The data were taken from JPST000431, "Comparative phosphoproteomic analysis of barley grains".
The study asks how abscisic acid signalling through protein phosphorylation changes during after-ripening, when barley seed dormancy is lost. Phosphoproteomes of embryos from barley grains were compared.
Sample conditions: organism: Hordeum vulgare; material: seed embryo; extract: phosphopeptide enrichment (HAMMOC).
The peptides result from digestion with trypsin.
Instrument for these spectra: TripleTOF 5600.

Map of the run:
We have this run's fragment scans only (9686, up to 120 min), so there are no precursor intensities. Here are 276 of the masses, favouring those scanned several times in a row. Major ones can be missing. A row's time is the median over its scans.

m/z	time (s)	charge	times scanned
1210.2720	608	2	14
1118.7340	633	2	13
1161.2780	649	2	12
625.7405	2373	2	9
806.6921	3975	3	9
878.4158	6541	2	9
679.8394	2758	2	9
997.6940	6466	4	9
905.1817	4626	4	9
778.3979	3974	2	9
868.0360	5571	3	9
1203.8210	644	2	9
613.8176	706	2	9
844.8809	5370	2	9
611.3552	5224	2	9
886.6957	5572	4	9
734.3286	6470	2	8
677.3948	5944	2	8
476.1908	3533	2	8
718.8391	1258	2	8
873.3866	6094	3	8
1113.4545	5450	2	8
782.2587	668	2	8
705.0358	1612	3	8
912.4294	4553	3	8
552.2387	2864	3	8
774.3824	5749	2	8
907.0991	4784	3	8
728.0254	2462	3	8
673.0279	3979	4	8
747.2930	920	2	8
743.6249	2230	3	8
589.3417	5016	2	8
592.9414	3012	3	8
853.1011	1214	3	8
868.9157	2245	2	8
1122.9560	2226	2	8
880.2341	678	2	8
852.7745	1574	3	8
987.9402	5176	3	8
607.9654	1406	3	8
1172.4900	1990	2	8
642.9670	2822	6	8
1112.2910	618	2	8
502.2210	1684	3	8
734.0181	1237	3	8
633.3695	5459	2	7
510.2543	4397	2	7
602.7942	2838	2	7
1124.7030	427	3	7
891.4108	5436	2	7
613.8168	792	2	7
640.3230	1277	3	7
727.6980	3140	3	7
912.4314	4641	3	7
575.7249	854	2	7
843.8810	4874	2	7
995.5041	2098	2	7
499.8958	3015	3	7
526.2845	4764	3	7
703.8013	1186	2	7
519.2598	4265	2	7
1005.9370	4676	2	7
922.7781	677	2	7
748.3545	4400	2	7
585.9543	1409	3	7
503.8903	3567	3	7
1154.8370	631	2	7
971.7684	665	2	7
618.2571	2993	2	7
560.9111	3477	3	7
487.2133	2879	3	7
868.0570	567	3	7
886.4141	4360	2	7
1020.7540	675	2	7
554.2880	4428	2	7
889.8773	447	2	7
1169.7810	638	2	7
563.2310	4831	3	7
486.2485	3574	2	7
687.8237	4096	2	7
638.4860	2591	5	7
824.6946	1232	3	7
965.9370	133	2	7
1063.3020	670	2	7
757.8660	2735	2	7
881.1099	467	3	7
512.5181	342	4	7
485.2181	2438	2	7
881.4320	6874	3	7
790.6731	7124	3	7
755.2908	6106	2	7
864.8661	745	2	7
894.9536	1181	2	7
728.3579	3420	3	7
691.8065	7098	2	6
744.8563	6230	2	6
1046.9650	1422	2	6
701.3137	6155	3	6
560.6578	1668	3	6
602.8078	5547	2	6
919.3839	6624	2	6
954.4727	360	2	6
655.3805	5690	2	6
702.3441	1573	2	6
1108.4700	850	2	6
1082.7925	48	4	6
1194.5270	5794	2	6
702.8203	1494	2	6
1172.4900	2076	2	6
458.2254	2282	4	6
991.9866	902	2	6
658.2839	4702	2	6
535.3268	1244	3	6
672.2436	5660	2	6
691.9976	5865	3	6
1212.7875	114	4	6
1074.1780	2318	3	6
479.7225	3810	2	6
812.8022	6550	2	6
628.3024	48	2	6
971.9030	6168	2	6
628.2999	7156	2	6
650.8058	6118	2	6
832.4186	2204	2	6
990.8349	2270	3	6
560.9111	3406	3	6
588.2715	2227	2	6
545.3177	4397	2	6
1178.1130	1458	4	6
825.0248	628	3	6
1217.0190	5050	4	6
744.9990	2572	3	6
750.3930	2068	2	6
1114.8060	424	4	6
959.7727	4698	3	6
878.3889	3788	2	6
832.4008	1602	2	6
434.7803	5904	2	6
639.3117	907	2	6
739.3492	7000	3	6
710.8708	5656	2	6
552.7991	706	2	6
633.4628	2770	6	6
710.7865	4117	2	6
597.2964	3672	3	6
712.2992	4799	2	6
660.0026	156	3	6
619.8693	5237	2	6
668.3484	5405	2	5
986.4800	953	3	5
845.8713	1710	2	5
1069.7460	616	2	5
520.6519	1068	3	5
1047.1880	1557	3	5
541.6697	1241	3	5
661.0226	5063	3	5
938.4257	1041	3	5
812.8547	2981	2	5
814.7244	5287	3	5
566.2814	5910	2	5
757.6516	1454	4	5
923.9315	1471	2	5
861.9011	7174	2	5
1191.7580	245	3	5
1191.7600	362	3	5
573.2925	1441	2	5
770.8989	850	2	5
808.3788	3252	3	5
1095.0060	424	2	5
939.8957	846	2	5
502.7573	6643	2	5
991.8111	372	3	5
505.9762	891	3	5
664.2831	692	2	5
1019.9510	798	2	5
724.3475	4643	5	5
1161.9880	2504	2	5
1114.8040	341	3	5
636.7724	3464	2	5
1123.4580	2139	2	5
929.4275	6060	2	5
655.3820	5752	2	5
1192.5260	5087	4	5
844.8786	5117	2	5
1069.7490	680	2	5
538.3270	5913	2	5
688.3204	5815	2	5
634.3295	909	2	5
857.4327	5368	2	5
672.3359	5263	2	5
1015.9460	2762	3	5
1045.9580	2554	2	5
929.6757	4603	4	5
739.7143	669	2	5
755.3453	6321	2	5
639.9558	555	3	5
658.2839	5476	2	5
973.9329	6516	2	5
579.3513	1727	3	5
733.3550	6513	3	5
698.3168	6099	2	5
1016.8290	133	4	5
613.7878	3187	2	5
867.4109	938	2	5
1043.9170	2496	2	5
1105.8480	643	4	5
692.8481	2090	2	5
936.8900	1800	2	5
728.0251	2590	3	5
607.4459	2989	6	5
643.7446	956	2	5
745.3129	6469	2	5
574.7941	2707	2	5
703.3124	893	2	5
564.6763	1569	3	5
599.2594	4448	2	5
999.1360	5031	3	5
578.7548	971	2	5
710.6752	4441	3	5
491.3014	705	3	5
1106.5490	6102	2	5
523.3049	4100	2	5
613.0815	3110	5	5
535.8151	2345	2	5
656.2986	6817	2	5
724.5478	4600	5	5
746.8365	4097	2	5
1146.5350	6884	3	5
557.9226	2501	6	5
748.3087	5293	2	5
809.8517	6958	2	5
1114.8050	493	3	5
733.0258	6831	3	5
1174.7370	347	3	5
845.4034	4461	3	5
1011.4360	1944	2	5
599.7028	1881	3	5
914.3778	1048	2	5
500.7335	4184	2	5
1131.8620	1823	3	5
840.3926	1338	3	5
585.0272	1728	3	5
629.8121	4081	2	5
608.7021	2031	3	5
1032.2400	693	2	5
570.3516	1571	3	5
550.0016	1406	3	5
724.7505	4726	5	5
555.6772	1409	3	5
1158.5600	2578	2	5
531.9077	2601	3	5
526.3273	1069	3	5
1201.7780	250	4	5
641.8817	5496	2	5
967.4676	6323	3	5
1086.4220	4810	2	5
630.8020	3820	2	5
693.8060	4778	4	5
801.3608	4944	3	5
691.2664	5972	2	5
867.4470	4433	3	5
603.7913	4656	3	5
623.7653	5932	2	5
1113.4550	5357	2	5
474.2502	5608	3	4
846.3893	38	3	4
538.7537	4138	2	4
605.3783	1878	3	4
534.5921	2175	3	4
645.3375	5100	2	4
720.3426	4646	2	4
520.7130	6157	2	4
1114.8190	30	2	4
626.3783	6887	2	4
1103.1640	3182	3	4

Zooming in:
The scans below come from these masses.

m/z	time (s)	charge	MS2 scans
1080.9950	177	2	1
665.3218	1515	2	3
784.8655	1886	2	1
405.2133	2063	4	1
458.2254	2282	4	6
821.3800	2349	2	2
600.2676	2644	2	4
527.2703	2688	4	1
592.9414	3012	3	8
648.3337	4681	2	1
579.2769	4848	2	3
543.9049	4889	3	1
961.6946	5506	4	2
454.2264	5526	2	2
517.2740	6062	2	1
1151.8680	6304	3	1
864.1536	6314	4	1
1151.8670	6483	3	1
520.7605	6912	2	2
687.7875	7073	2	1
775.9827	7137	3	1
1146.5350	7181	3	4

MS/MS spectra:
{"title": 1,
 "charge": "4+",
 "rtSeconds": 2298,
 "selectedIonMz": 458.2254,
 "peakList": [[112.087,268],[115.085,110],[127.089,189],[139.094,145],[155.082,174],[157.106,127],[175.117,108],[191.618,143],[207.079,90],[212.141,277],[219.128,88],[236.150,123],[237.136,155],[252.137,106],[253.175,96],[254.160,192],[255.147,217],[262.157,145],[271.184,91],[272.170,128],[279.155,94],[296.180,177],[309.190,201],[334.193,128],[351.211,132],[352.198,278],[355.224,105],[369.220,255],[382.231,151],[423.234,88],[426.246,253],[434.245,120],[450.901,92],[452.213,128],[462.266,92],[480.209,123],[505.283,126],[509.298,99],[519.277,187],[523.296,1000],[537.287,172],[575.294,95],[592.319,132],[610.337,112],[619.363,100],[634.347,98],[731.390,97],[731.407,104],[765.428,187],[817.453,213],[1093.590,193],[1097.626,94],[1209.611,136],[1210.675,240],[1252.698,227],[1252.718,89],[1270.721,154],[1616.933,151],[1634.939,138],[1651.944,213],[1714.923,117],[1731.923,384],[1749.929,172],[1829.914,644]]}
Assigned peaks:
imm. R-NH3: 112.09
y1-H2O: 157.11
y1: 175.12
b2-H2O: 236.15
b2-NH3: 237.14
b2: 254.16
b3-NH3: 334.19
b3: 351.21
b7²⁺: 352.20
b11: 1097.63
b12: 1210.68
Candidate: RPPPPASPTVPLT[Phospho]PS[Phospho]R
Est. probability: 0.30
Alternative assignments: RPPPPAS[Phospho]PT[Phospho]VPLTPSR (confidence 0.20); RPPPPAS[Phospho]PTVPLT[Phospho]PSR (confidence 0.20); RPPPPASPT[Phospho]VPLT[Phospho]PSR (confidence 0.10); none of these (confidence 0.20)

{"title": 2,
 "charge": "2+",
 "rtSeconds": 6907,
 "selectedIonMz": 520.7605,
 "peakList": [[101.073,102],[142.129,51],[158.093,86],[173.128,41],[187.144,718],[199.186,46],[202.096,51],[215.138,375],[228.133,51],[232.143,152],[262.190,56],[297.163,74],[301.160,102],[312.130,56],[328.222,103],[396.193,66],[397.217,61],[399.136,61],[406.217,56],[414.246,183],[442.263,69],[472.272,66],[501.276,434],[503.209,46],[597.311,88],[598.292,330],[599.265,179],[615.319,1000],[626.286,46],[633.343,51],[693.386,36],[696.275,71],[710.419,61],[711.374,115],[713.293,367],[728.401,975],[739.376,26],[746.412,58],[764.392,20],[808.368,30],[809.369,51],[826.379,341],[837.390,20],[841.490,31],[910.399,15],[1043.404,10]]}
Assigned peaks:
y1-NH3: 158.09
a2: 187.14
b2: 215.14
int(IN): 228.13
y2: 232.14
y3-H3PO4: 301.16
b3: 328.22
y3: 399.14
y4-H3PO4: 414.25
b4: 442.26
y5-H3PO4: 501.28
y6-H3PO4: 615.32
y6-NH3: 696.28
y6: 713.29
y7-H3PO4: 728.40
y7-H2O: 808.37
b7: 809.37
y7: 826.38
y8-H3PO4: 841.49
Candidate: TLINSIS[Phospho]GR
Est. probability: 0.99

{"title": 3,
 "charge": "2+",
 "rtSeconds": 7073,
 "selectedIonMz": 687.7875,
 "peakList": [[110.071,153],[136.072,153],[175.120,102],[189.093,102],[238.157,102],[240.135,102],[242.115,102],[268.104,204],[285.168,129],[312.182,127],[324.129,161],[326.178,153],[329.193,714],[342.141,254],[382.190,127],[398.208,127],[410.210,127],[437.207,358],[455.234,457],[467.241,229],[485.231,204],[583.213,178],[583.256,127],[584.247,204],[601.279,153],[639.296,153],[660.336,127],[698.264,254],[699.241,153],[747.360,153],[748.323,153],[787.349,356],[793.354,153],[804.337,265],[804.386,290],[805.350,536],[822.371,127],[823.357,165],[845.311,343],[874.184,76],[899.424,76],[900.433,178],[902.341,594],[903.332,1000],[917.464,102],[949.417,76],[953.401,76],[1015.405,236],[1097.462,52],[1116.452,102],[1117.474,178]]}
Assigned peaks:
y1: 175.12
y3: 329.19
b5-H2O: 342.14
y4-H3PO4: 398.21
b6-H2O: 455.23
y5: 583.21
y6: 698.26
y7: 845.31
y8: 902.34
y9-H3PO4: 917.46
y9: 1015.41
y10: 1116.45
Candidate: GGGSTLGFDSS[Phospho]PGR
Est. probability: 0.85
Alternative assignments: GGGSTLGFDS[Phospho]SPGR (confidence 0.10)

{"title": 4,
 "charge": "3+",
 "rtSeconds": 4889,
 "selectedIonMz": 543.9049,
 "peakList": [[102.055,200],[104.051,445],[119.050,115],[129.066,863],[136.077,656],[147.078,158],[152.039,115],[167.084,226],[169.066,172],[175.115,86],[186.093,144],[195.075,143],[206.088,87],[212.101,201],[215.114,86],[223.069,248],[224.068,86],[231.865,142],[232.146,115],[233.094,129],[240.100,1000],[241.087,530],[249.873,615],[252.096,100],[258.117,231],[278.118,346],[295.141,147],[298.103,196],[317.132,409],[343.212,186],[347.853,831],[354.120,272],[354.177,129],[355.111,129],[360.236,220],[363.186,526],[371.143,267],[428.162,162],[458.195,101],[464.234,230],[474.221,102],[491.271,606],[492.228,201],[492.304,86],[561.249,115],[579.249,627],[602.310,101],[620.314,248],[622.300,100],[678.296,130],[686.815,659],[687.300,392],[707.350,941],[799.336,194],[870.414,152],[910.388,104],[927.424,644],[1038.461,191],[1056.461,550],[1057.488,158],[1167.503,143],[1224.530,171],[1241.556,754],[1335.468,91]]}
Assigned peaks:
a1: 102.06
imm. M: 104.05
imm. Y: 136.08
b2-H2O: 240.10
y3-NH3: 343.21
y6²⁺: 354.18
y3: 360.24
b3-H2O: 371.14
b4-H2O: 428.16
y4: 491.27
y5-H2O: 602.31
y5: 620.31
y12-NH3²⁺: 678.30
y12²⁺: 686.82
y6: 707.35
y7: 870.41
y8: 927.42
y9-H2O: 1038.46
y9: 1056.46
y10-NH3: 1167.50
y11-NH3: 1224.53
y11: 1241.56
Candidate: EQMGQEGYSEMGRK
Est. probability: 0.99

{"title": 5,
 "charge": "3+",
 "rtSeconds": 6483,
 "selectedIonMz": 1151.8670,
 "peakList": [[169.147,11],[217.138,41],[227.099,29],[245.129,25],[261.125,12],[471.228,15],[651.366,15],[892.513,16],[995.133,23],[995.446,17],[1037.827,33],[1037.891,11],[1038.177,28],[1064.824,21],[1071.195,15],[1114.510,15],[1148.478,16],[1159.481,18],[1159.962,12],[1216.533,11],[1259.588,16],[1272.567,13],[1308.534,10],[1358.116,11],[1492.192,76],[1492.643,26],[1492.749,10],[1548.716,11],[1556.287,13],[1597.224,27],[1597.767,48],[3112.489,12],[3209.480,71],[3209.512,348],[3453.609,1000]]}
Assigned peaks:
a2: 217.14
b2: 245.13
b4: 471.23
y19²⁺: 1159.48
y21²⁺: 1272.57
y26²⁺: 1492.19
y28: 3209.48
b29-H3PO4: 3209.51
precursor: 3453.61
Candidate: LMPEPTAVALLYAQQQQQLM[Oxidation]HDNM[Oxidation]GS[Phospho]GIEK
Est. probability: 0.35
Alternative assignments: LMPEPTAVALLY[Phospho]AQQQQQLM[Oxidation]HDNM[Oxidation]GSGIEK (confidence 0.25); none of these (confidence 0.40)

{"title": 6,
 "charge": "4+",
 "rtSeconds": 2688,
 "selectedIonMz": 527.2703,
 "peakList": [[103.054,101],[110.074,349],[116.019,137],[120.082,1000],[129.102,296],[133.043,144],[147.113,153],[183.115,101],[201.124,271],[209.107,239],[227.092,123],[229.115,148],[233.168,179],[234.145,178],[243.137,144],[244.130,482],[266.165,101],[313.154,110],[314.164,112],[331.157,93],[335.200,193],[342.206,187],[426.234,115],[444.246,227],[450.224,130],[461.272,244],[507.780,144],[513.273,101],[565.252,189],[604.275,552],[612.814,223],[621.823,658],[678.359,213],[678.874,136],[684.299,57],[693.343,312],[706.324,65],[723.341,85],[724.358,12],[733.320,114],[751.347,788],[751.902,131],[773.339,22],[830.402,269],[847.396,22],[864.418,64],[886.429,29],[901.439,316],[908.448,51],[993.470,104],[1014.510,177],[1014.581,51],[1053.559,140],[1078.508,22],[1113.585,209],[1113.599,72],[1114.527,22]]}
Assigned peaks:
imm. F: 120.08
y1-H2O: 129.10
imm. C(cam): 133.04
y1: 147.11
int(SL-H2O): 183.12
int(SL): 201.12
y2: 234.15
b2: 244.13
b3-H2O: 313.15
b3: 331.16
b4-H2O: 426.23
b4: 444.25
y4: 450.22
y5: 565.25
b5: 604.28
y11-H2O²⁺: 612.81
y11²⁺: 621.82
y12²⁺: 678.36
y6: 693.34
b6-H2O: 733.32
b6: 751.35
y13²⁺: 751.90
y7: 830.40
b7-NH3: 847.40
b7: 864.42
b15²⁺: 886.43
y8: 901.44
b8: 993.47
y9: 1014.51
y10: 1113.59
Candidate: KDSLC[Carbamidomethyl]FIEVIAHKDDTSK
Est. probability: 0.99

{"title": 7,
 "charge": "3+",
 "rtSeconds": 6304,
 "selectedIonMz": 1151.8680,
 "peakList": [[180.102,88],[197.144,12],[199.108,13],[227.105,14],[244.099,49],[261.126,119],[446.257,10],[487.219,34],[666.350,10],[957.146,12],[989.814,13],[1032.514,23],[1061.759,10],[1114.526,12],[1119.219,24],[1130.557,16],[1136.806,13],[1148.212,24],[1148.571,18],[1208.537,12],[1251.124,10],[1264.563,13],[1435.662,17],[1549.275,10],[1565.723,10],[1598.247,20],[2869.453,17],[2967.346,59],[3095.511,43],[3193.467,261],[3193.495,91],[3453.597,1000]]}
Assigned peaks:
b2: 261.13
y4: 446.26
b4: 487.22
precursor-H3PO4³⁺: 1119.22
y21²⁺: 1264.56
y25²⁺: 1435.66
y26: 2967.35
y28-H3PO4: 3095.51
y28: 3193.47
Candidate: LM[Oxidation]PEPTAVALLYAQQQQQLM[Oxidation]HDNMGS[Phospho]GIEK
Est. probability: 0.20
Alternative assignments: LM[Oxidation]PEPTAVALLY[Phospho]AQQQQQLM[Oxidation]HDNMGSGIEK (confidence 0.20); LM[Oxidation]PEPTAVALLY[Phospho]AQQQQQLMHDNM[Oxidation]GSGIEK (confidence 0.15); none of these (confidence 0.45)

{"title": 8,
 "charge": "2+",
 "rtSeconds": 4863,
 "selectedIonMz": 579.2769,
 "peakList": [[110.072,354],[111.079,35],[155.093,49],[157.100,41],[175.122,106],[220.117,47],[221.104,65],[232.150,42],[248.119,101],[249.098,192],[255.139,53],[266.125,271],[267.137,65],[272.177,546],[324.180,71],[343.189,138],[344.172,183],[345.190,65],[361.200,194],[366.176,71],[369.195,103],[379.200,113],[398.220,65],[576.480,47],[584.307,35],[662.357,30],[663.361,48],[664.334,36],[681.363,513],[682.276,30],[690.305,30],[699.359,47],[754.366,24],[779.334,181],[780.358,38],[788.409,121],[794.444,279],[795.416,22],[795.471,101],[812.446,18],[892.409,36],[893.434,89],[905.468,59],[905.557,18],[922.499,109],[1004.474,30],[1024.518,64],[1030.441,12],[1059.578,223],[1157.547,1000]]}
Assigned peaks:
imm. H: 110.07
y1: 175.12
b2-H2O: 248.12
b2-NH3: 249.10
b2: 266.13
y2: 272.18
b3-H2O: 361.20
y4-H3PO4: 398.22
y6-H3PO4: 584.31
b6: 662.36
y7-H3PO4: 681.36
y7: 779.33
b8-H3PO4: 788.41
y8-H3PO4: 794.44
y9-H3PO4: 922.50
precursor: 1157.55
Candidate: HQLPSVGS[Phospho]PR
Est. probability: 0.99

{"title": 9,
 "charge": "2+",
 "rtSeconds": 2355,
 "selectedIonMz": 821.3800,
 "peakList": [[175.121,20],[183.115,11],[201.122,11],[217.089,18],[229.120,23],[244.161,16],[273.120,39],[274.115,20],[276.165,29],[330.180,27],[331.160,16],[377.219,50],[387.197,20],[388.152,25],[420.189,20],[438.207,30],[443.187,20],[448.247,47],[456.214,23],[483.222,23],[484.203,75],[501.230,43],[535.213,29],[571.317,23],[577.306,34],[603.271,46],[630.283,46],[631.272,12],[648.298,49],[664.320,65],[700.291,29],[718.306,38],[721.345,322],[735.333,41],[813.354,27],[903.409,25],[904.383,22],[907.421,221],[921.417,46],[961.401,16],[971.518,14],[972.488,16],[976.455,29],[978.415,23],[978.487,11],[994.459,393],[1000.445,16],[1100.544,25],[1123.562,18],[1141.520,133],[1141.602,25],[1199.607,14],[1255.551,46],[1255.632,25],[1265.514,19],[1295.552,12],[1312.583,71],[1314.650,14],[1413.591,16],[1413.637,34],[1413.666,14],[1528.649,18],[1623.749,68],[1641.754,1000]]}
Assigned peaks:
y1: 175.12
a2: 201.12
b2: 229.12
int(TGN): 273.12
y2: 276.17
y3: 377.22
int(TGNF): 420.19
y4: 448.25
b5-H2O: 483.22
b5-NH3: 484.20
b5: 501.23
b6-H2O: 630.28
b6-NH3: 631.27
b6: 648.30
y6: 664.32
b7-NH3: 718.31
y7: 721.35
b7: 735.33
b8-H2O: 903.41
b8-NH3: 904.38
y8: 907.42
b8: 921.42
b9-NH3: 961.40
y9-H2O: 976.46
b9: 978.42
y9: 994.46
y10: 1141.52
y11: 1255.55
y12-NH3: 1295.55
y12: 1312.58
y13: 1413.64
y14: 1528.65
precursor: 1641.75
Candidate: LDTGNFSWGSEATTR
Est. probability: 0.99

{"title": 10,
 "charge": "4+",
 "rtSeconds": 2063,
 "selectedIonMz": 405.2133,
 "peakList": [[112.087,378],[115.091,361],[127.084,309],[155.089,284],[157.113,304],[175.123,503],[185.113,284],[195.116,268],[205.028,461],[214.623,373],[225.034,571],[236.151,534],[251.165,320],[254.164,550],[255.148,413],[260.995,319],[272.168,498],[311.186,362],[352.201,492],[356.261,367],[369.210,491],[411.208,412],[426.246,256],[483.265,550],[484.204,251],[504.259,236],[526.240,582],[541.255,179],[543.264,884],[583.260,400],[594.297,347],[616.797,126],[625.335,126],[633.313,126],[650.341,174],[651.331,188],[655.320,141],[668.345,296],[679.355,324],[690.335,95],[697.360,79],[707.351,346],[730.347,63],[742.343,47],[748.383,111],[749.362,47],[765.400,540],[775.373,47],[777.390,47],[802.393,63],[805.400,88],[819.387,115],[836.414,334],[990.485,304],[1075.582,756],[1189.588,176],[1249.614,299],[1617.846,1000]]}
Assigned peaks:
imm. R-NH3: 112.09
y3²⁺: 185.11
b3²⁺: 214.62
y2-NH3: 255.15
y2: 272.17
y3-NH3: 352.20
b3-NH3: 411.21
y4: 426.25
y5: 483.27
b9²⁺: 504.26
b4-NH3: 526.24
b4: 543.26
b5-NH3: 583.26
y6-NH3: 594.30
b12-NH3²⁺: 616.80
y7-NH3: 651.33
y7: 668.35
y8-NH3: 748.38
y8: 765.40
b7-NH3: 836.41
b9-NH3: 990.49
y11: 1075.58
b12: 1249.61
Candidate: RRDDGPRPGQGGPPR
Est. probability: 0.99

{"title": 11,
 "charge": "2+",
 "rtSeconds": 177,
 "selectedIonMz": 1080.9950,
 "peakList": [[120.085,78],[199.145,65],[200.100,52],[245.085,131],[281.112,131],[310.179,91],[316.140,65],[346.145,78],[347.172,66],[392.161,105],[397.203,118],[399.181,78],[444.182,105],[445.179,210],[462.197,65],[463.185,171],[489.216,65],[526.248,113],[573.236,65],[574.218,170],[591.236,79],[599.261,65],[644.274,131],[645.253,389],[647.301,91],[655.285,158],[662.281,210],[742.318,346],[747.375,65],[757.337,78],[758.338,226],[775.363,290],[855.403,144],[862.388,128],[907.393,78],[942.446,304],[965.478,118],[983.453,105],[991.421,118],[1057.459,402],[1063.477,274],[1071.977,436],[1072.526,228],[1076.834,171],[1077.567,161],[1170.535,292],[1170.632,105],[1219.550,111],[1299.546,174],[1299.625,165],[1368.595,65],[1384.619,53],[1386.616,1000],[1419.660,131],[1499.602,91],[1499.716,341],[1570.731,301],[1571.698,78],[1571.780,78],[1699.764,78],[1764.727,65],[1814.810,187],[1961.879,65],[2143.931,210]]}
Assigned peaks:
b2: 200.10
y2: 310.18
b3: 347.17
y3: 397.20
b4-H2O: 444.18
b4-NH3: 445.18
b4: 462.20
y4: 526.25
b5-H2O: 573.24
b5-NH3: 574.22
b5: 591.24
b6-H2O: 644.27
b6-NH3: 645.25
y5: 655.29
b6: 662.28
y6: 742.32
b7-H2O: 757.34
b7-NH3: 758.34
b7: 775.36
y7: 855.40
b8: 862.39
y8: 942.45
b9: 991.42
y9: 1057.46
precursor-H2O²⁺: 1071.98
y10: 1170.54
b11: 1219.55
y12-H2O: 1368.60
y12: 1386.62
b13: 1419.66
y13: 1499.72
y14: 1570.73
y15: 1699.76
y16: 1814.81
y17: 1961.88
Candidate: QAFDEAISELDSLSEESYK
Est. probability: 0.99

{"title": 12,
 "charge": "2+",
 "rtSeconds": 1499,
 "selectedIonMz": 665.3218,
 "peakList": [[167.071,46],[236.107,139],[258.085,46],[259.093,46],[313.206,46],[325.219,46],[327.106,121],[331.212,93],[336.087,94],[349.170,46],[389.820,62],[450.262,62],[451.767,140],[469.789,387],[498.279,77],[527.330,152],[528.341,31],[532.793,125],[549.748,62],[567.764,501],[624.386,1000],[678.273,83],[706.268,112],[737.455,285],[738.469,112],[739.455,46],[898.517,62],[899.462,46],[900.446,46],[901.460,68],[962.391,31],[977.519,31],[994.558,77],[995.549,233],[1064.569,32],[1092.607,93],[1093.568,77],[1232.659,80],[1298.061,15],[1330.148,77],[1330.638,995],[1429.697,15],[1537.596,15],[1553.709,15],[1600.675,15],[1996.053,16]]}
Assigned peaks:
y3: 331.21
y5: 527.33
y6: 624.39
a6: 678.27
b6: 706.27
b9-H3PO4: 901.46
y9-NH3: 977.52
y9: 994.56
Candidate: APS[Phospho]PC[Carbamidomethyl]LPPVGVR
Est. probability: 0.90

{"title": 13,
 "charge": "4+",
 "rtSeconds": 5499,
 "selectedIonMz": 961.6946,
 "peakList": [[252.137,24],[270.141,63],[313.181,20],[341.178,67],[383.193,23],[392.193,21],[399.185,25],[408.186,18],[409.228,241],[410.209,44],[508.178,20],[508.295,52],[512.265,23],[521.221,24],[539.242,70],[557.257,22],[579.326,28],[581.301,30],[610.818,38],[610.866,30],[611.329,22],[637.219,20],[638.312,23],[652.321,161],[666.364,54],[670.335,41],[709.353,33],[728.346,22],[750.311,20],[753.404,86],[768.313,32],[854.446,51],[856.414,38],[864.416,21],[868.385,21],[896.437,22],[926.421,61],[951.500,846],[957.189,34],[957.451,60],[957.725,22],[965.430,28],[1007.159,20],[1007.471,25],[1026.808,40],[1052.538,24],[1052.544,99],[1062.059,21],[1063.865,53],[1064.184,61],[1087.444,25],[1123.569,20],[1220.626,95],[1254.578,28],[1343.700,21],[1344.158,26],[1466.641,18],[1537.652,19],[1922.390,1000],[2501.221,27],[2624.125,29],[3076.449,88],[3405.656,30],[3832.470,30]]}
Assigned peaks:
b4-H3PO4: 341.18
int(PVAD): 383.19
y3: 409.23
b5-H2O: 508.18
y4: 508.30
b6-H3PO4: 557.26
y5: 579.33
y12²⁺: 610.82
b6-H2O: 637.22
y6: 666.36
b7-H3PO4: 670.34
b7-H2O: 750.31
y7: 753.40
b7: 768.31
y8: 854.45
y9: 951.50
precursor-H2O⁴⁺: 957.19
precursor-NH3⁴⁺: 957.45
y30³⁺: 1007.16
y10: 1052.54
y32³⁺: 1063.87
b10: 1087.44
y11: 1123.57
y12: 1220.63
b31-NH3²⁺: 1537.65
y24: 2501.22
b26: 2624.13
y31: 3076.45
y34: 3405.66
Candidate: ASS[Phospho]LSELGFDAGGASSGFFRPVADGC[Carbamidomethyl]PATPTSSAVPHR
Est. probability: 0.45
Alternative assignments: AS[Phospho]SLSELGFDAGGASSGFFRPVADGC[Carbamidomethyl]PATPTSSAVPHR (confidence 0.40); ASSLS[Phospho]ELGFDAGGASSGFFRPVADGC[Carbamidomethyl]PATPTSSAVPHR (confidence 0.05)

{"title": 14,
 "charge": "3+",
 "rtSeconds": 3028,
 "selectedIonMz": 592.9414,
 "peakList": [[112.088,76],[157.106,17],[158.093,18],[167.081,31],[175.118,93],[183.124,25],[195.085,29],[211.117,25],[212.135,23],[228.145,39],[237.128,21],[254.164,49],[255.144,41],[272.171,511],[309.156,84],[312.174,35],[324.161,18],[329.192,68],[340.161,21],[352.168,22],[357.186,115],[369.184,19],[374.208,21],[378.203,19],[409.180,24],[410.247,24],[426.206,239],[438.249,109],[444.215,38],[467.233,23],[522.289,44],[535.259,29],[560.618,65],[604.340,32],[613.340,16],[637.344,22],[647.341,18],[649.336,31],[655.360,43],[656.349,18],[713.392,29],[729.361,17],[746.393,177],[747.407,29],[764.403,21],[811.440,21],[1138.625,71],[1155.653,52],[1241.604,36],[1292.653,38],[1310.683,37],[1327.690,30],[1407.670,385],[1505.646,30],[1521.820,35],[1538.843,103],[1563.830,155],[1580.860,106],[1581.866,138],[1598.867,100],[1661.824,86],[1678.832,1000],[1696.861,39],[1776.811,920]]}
Assigned peaks:
y1-NH3: 158.09
y1: 175.12
b2-NH3: 211.12
b2: 228.15
y2-NH3: 255.14
y2: 272.17
int(PPN): 309.16
a3: 329.19
b3-NH3: 340.16
b3: 357.19
b4-H3PO4: 426.21
y4-H3PO4: 438.25
b7²⁺: 467.23
y6-H3PO4: 649.34
y7-H3PO4: 746.39
y10-H3PO4: 1155.65
b10: 1241.60
b12-H3PO4: 1407.67
b12: 1505.65
precursor: 1776.81
Candidate: RAES[Phospho]PRRPPNPS[Phospho]PR
Est. probability: 0.99

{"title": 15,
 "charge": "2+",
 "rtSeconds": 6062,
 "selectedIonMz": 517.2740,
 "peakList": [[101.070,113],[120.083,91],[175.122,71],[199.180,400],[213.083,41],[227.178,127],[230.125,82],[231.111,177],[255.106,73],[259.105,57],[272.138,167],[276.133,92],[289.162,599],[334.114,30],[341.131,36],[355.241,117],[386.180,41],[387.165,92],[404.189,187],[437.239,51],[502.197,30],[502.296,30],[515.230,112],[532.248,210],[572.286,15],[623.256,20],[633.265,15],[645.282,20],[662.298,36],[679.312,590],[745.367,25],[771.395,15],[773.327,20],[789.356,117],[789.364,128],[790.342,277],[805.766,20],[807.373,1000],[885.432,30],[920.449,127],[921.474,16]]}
Assigned peaks:
imm. Q: 101.07
imm. F: 120.08
y1: 175.12
a2: 199.18
b2: 227.18
y2-NH3: 272.14
int(QF): 276.13
y2: 289.16
b3: 355.24
y3-H2O: 386.18
y3-NH3: 387.17
y3: 404.19
b4: 502.30
y4-NH3: 515.23
y4: 532.25
y5-NH3: 662.30
y5: 679.31
y6-H2O: 789.36
y6-NH3: 790.34
y6: 807.37
y7: 920.45
Candidate: IIQFQDNR
Est. probability: 0.99

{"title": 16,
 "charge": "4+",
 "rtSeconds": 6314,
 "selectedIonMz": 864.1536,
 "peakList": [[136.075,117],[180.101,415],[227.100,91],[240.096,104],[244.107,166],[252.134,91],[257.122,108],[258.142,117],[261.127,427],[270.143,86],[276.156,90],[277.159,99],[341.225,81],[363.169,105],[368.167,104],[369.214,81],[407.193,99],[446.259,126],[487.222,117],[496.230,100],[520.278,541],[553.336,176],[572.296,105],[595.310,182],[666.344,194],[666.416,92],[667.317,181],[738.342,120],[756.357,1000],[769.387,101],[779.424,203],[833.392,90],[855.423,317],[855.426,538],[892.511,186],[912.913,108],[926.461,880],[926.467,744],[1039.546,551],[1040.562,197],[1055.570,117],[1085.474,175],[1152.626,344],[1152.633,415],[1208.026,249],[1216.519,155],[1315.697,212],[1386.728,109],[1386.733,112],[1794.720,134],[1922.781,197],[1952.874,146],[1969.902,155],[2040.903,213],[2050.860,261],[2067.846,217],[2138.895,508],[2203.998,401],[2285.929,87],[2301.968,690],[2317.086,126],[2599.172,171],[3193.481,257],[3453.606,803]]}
Assigned peaks:
imm. Y: 136.08
int(PTA-H2O): 252.13
int(QQ): 257.12
y2-H2O: 258.14
b2: 261.13
int(PTA): 270.14
y2: 276.16
int(YAQ): 363.17
int(PTAV): 369.21
y4: 446.26
b4: 487.22
b5-CH4SO: 520.28
int(PTAVAL): 553.34
y6-H3PO4: 572.30
int(PEPTAV): 595.31
b6-H2O: 667.32
b7-H2O: 738.34
b7: 756.36
y8-H3PO4: 833.39
b8: 855.43
b9: 926.47
b10: 1039.55
y10-H3PO4: 1085.47
b11: 1152.63
y20²⁺: 1208.03
y11-H3PO4: 1216.52
b12: 1315.70
b13: 1386.73
y15-NH3: 1794.72
y16-NH3: 1922.78
y17-H3PO4: 1969.90
y18-H3PO4: 2040.90
y17-NH3: 2050.86
y17: 2067.85
y18: 2138.90
y19-H3PO4: 2204.00
y19: 2301.97
y20-H3PO4: 2317.09
y22: 2599.17
y28: 3193.48
precursor: 3453.61
Candidate: LM[Oxidation]PEPTAVALLYAQQQQQLMHDNM[Oxidation]GS[Phospho]GIEK
Est. probability: 0.98

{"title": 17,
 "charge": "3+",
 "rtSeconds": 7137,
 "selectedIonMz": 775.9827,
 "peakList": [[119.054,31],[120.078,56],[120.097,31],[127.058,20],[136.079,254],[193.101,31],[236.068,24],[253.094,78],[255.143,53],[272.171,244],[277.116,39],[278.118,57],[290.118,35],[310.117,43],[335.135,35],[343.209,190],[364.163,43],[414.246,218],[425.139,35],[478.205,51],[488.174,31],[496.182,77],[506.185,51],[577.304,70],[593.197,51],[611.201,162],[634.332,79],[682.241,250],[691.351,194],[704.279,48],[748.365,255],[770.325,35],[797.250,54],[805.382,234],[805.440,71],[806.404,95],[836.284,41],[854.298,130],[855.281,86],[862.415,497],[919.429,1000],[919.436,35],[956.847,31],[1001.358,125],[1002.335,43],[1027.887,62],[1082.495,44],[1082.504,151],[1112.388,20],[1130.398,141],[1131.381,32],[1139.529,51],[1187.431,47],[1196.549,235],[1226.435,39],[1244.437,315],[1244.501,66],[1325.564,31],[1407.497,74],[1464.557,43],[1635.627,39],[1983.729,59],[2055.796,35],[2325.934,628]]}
Assigned peaks:
b2: 253.09
y2-NH3: 255.14
y2: 272.17
int(FE): 277.12
b3: 310.12
int(GGYG): 335.14
y3: 343.21
y4: 414.25
b4: 425.14
b5: 496.18
y5: 577.30
b6-H2O: 593.20
b6: 611.20
y6: 634.33
b7: 682.24
y7: 691.35
y8: 748.37
y9: 805.38
b9-H2O: 836.28
b9: 854.30
y10: 862.42
y11: 919.44
b21²⁺: 956.85
b10: 1001.36
b23²⁺: 1027.89
y12: 1082.50
b11-H2O: 1112.39
b11: 1130.40
y13: 1139.53
b12: 1187.43
y14: 1196.55
b13-H2O: 1226.44
b13: 1244.44
y15: 1325.56
b14: 1407.50
b15: 1464.56
b18: 1635.63
b22: 1983.73
precursor: 2325.93
Candidate: DHGDADAN[Deamidated]GFEGGYGGGGGGYAAPR
Est. probability: 0.95

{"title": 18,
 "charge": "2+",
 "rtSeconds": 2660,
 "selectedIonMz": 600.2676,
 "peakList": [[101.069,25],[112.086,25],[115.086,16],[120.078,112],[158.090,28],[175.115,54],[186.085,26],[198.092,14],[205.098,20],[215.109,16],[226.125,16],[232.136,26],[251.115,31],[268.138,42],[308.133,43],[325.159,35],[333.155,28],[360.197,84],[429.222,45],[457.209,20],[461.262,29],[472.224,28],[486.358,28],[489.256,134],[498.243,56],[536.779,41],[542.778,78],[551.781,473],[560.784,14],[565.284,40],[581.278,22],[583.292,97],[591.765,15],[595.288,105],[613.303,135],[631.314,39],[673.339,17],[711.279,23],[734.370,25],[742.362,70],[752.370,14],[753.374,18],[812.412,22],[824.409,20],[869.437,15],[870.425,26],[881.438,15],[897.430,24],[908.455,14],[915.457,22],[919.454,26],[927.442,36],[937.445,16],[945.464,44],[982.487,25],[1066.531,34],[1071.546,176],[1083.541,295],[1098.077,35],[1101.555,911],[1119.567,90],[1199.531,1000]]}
Assigned peaks:
imm. Q: 101.07
imm. R-NH3: 112.09
imm. F: 120.08
y1-NH3: 158.09
b2: 205.10
y2: 232.14
b3: 333.16
y4: 360.20
y5-H3PO4: 429.22
a4: 461.26
b4-NH3: 472.22
b4: 489.26
y7-H3PO4: 613.30
b6: 673.34
y7: 711.28
b7-H3PO4: 742.36
b9-H3PO4: 870.43
b10-H3PO4: 927.44
precursor: 1199.53
Candidate: FGQRPSS[Phospho]GAGR
Est. probability: 0.98

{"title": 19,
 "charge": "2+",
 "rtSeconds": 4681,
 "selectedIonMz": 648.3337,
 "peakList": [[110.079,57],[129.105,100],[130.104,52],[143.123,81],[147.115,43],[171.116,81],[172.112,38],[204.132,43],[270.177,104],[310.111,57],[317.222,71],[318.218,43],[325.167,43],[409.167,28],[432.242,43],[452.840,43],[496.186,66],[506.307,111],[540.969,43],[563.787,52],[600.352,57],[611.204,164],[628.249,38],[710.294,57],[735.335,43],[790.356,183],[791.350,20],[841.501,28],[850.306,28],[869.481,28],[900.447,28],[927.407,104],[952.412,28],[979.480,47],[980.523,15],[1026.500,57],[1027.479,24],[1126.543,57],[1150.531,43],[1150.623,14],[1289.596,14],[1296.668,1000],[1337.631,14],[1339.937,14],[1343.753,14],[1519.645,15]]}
Assigned peaks:
y1: 147.12
b2: 171.12
y2: 204.13
b3: 270.18
int(HGD): 310.11
y3: 317.22
y4: 432.24
b5: 506.31
y8: 790.36
y9: 927.41
y10: 1026.50
Candidate: AVVVHGDADDLGK
Est. probability: 0.99

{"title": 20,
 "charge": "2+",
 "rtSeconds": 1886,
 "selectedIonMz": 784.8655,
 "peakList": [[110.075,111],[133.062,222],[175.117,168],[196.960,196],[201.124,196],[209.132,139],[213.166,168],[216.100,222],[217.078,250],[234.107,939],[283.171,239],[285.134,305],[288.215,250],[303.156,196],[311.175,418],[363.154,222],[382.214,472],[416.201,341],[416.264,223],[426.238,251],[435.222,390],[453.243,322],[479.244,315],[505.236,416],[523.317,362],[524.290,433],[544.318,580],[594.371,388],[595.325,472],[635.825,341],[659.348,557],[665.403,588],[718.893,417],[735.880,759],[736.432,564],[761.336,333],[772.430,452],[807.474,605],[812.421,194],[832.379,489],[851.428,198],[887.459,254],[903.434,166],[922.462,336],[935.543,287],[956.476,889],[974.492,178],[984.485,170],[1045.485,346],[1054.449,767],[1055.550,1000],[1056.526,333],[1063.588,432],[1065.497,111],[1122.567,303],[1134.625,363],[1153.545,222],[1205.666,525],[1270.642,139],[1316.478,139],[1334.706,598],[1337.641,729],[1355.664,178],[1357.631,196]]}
Assigned peaks:
y1: 175.12
b2: 201.12
y3: 416.26
y7-H2O²⁺: 435.22
y4: 544.32
y11-H3PO4²⁺: 635.83
y5: 659.35
precursor-H3PO4²⁺: 735.88
y6: 772.43
b8-H3PO4: 812.42
y7: 887.46
y8-H3PO4: 956.48
y8: 1054.45
y9-H3PO4: 1055.55
y9: 1153.55
y11-H3PO4: 1270.64
Candidate: ISSQVS[Phospho]DLDQQLR
Est. probability: 0.99

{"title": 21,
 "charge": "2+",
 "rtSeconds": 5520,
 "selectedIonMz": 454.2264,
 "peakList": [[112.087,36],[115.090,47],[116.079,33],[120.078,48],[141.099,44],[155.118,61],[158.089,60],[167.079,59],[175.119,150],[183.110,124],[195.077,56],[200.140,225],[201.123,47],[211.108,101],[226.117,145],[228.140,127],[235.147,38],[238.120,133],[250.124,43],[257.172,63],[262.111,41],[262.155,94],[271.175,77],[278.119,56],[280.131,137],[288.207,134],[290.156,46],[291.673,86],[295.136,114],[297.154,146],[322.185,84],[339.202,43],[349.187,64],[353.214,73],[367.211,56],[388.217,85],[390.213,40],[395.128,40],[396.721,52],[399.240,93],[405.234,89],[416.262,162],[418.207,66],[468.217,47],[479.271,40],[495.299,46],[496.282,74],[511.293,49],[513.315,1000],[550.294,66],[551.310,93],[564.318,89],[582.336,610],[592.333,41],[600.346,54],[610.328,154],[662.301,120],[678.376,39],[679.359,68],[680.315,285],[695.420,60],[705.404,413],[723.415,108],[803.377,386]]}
Assigned peaks:
imm. R-NH3: 112.09
y1: 175.12
a2: 200.14
b2-NH3: 211.11
int(PQ): 226.12
y2-NH3: 271.18
y5-H3PO4²⁺: 291.67
b3-H3PO4: 297.15
int(PQI): 339.20
y3-NH3: 399.24
precursor-H3PO4²⁺: 405.23
y3: 416.26
y4: 513.32
y5-H3PO4: 582.34
y5-H2O: 662.30
y5: 680.32
y6-H3PO4: 695.42
Candidate: NLS[Phospho]PQIR
Est. probability: 0.60
Alternative assignments: INS[Phospho]PQLR (confidence 0.30)

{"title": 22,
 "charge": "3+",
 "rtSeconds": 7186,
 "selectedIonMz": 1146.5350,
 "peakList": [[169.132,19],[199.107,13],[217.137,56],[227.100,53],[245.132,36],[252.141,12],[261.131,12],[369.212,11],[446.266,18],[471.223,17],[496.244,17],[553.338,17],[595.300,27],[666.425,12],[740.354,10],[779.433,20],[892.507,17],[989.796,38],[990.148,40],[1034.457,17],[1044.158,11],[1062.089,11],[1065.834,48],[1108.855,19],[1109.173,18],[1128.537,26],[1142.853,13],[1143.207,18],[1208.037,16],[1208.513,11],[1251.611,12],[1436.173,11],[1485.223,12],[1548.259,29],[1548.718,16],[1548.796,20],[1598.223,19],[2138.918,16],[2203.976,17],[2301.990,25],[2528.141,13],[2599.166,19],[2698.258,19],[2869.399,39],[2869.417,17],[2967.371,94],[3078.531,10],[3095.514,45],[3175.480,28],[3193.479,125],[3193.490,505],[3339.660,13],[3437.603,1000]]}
Assigned peaks:
int(PT): 199.11
a2: 217.14
b2: 245.13
int(PTAV): 369.21
y4: 446.27
b4: 471.22
int(PEPTA): 496.24
int(PTAVAL): 553.34
b7: 740.35
y20²⁺: 1208.04
y28-H3PO4²⁺: 1548.26
y27²⁺: 1548.72
y18: 2138.92
y19-H3PO4: 2203.98
y19: 2301.99
y21: 2528.14
y22: 2599.17
y23: 2698.26
y26-H3PO4: 2869.40
y26: 2967.37
y28-H3PO4: 3095.51
y28-H2O: 3175.48
y28: 3193.48
b29-H3PO4: 3193.49
precursor: 3437.60
Candidate: LMPEPTAVALLYAQQQQQLM[Oxidation]HDNMGS[Phospho]GIEK
Est. probability: 0.45
Alternative assignments: LMPEPTAVALLYAQQQQQLMHDNM[Oxidation]GS[Phospho]GIEK (confidence 0.40)

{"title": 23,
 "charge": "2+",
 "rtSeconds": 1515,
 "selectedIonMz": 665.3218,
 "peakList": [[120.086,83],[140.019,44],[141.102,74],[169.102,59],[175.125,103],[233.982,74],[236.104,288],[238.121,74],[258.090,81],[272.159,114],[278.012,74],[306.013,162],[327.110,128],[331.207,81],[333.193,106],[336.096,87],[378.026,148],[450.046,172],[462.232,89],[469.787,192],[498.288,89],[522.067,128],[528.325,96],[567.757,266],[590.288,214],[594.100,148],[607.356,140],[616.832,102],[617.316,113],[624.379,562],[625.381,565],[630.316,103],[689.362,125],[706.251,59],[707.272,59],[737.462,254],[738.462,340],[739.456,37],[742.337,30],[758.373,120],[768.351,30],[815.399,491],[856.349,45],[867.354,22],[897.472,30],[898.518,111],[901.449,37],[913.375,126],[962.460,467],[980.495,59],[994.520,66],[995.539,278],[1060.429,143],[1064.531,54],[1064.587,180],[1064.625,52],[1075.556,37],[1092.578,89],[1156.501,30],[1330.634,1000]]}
Assigned peaks:
a2: 141.10
y3: 331.21
b3: 336.10
y6-NH3: 607.36
y6: 624.38
y7: 737.46
b9-H3PO4: 901.45
Candidate: APS[Phospho]PC[Carbamidomethyl]LPPVGVR
Est. probability: 0.90

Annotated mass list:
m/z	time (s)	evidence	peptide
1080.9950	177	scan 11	QAFDEAISELDSLSEESYK
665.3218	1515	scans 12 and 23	APS[Phospho]PC[Carbamidomethyl]LPPVGVR
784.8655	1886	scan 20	ISSQVS[Phospho]DLDQQLR
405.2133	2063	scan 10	RRDDGPRPGQGGPPR
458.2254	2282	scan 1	RPPPPASPTVPLT[Phospho]PS[Phospho]R (site uncertain)
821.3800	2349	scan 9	LDTGNFSWGSEATTR
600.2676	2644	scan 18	FGQRPSS[Phospho]GAGR
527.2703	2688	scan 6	KDSLC[Carbamidomethyl]FIEVIAHKDDTSK
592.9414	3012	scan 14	RAES[Phospho]PRRPPNPS[Phospho]PR
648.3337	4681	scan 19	AVVVHGDADDLGK
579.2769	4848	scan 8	HQLPSVGS[Phospho]PR
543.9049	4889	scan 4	EQMGQEGYSEMGRK
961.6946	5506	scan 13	ASS[Phospho]LSELGFDAGGASSGFFRPVADGC[Carbamidomethyl]PATPTSSAVPHR (site uncertain)
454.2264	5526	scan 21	NLS[Phospho]PQIR (uncertain)
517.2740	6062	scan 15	IIQFQDNR
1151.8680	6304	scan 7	LM[Oxidation]PEPTAVALLYAQQQQQLM[Oxidation]HDNMGS[Phospho]GIEK (only a guess)
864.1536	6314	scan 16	LM[Oxidation]PEPTAVALLYAQQQQQLMHDNM[Oxidation]GS[Phospho]GIEK
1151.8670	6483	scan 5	LMPEPTAVALLYAQQQQQLM[Oxidation]HDNM[Oxidation]GS[Phospho]GIEK (only a guess)
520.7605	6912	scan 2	TLINSIS[Phospho]GR
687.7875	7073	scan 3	GGGSTLGFDSS[Phospho]PGR (site uncertain)
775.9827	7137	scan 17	DHGDADAN[Deamidated]GFEGGYGGGGGGYAAPR
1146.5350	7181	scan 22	LMPEPTAVALLYAQQQQQLM[Oxidation]HDNMGS[Phospho]GIEK (site uncertain)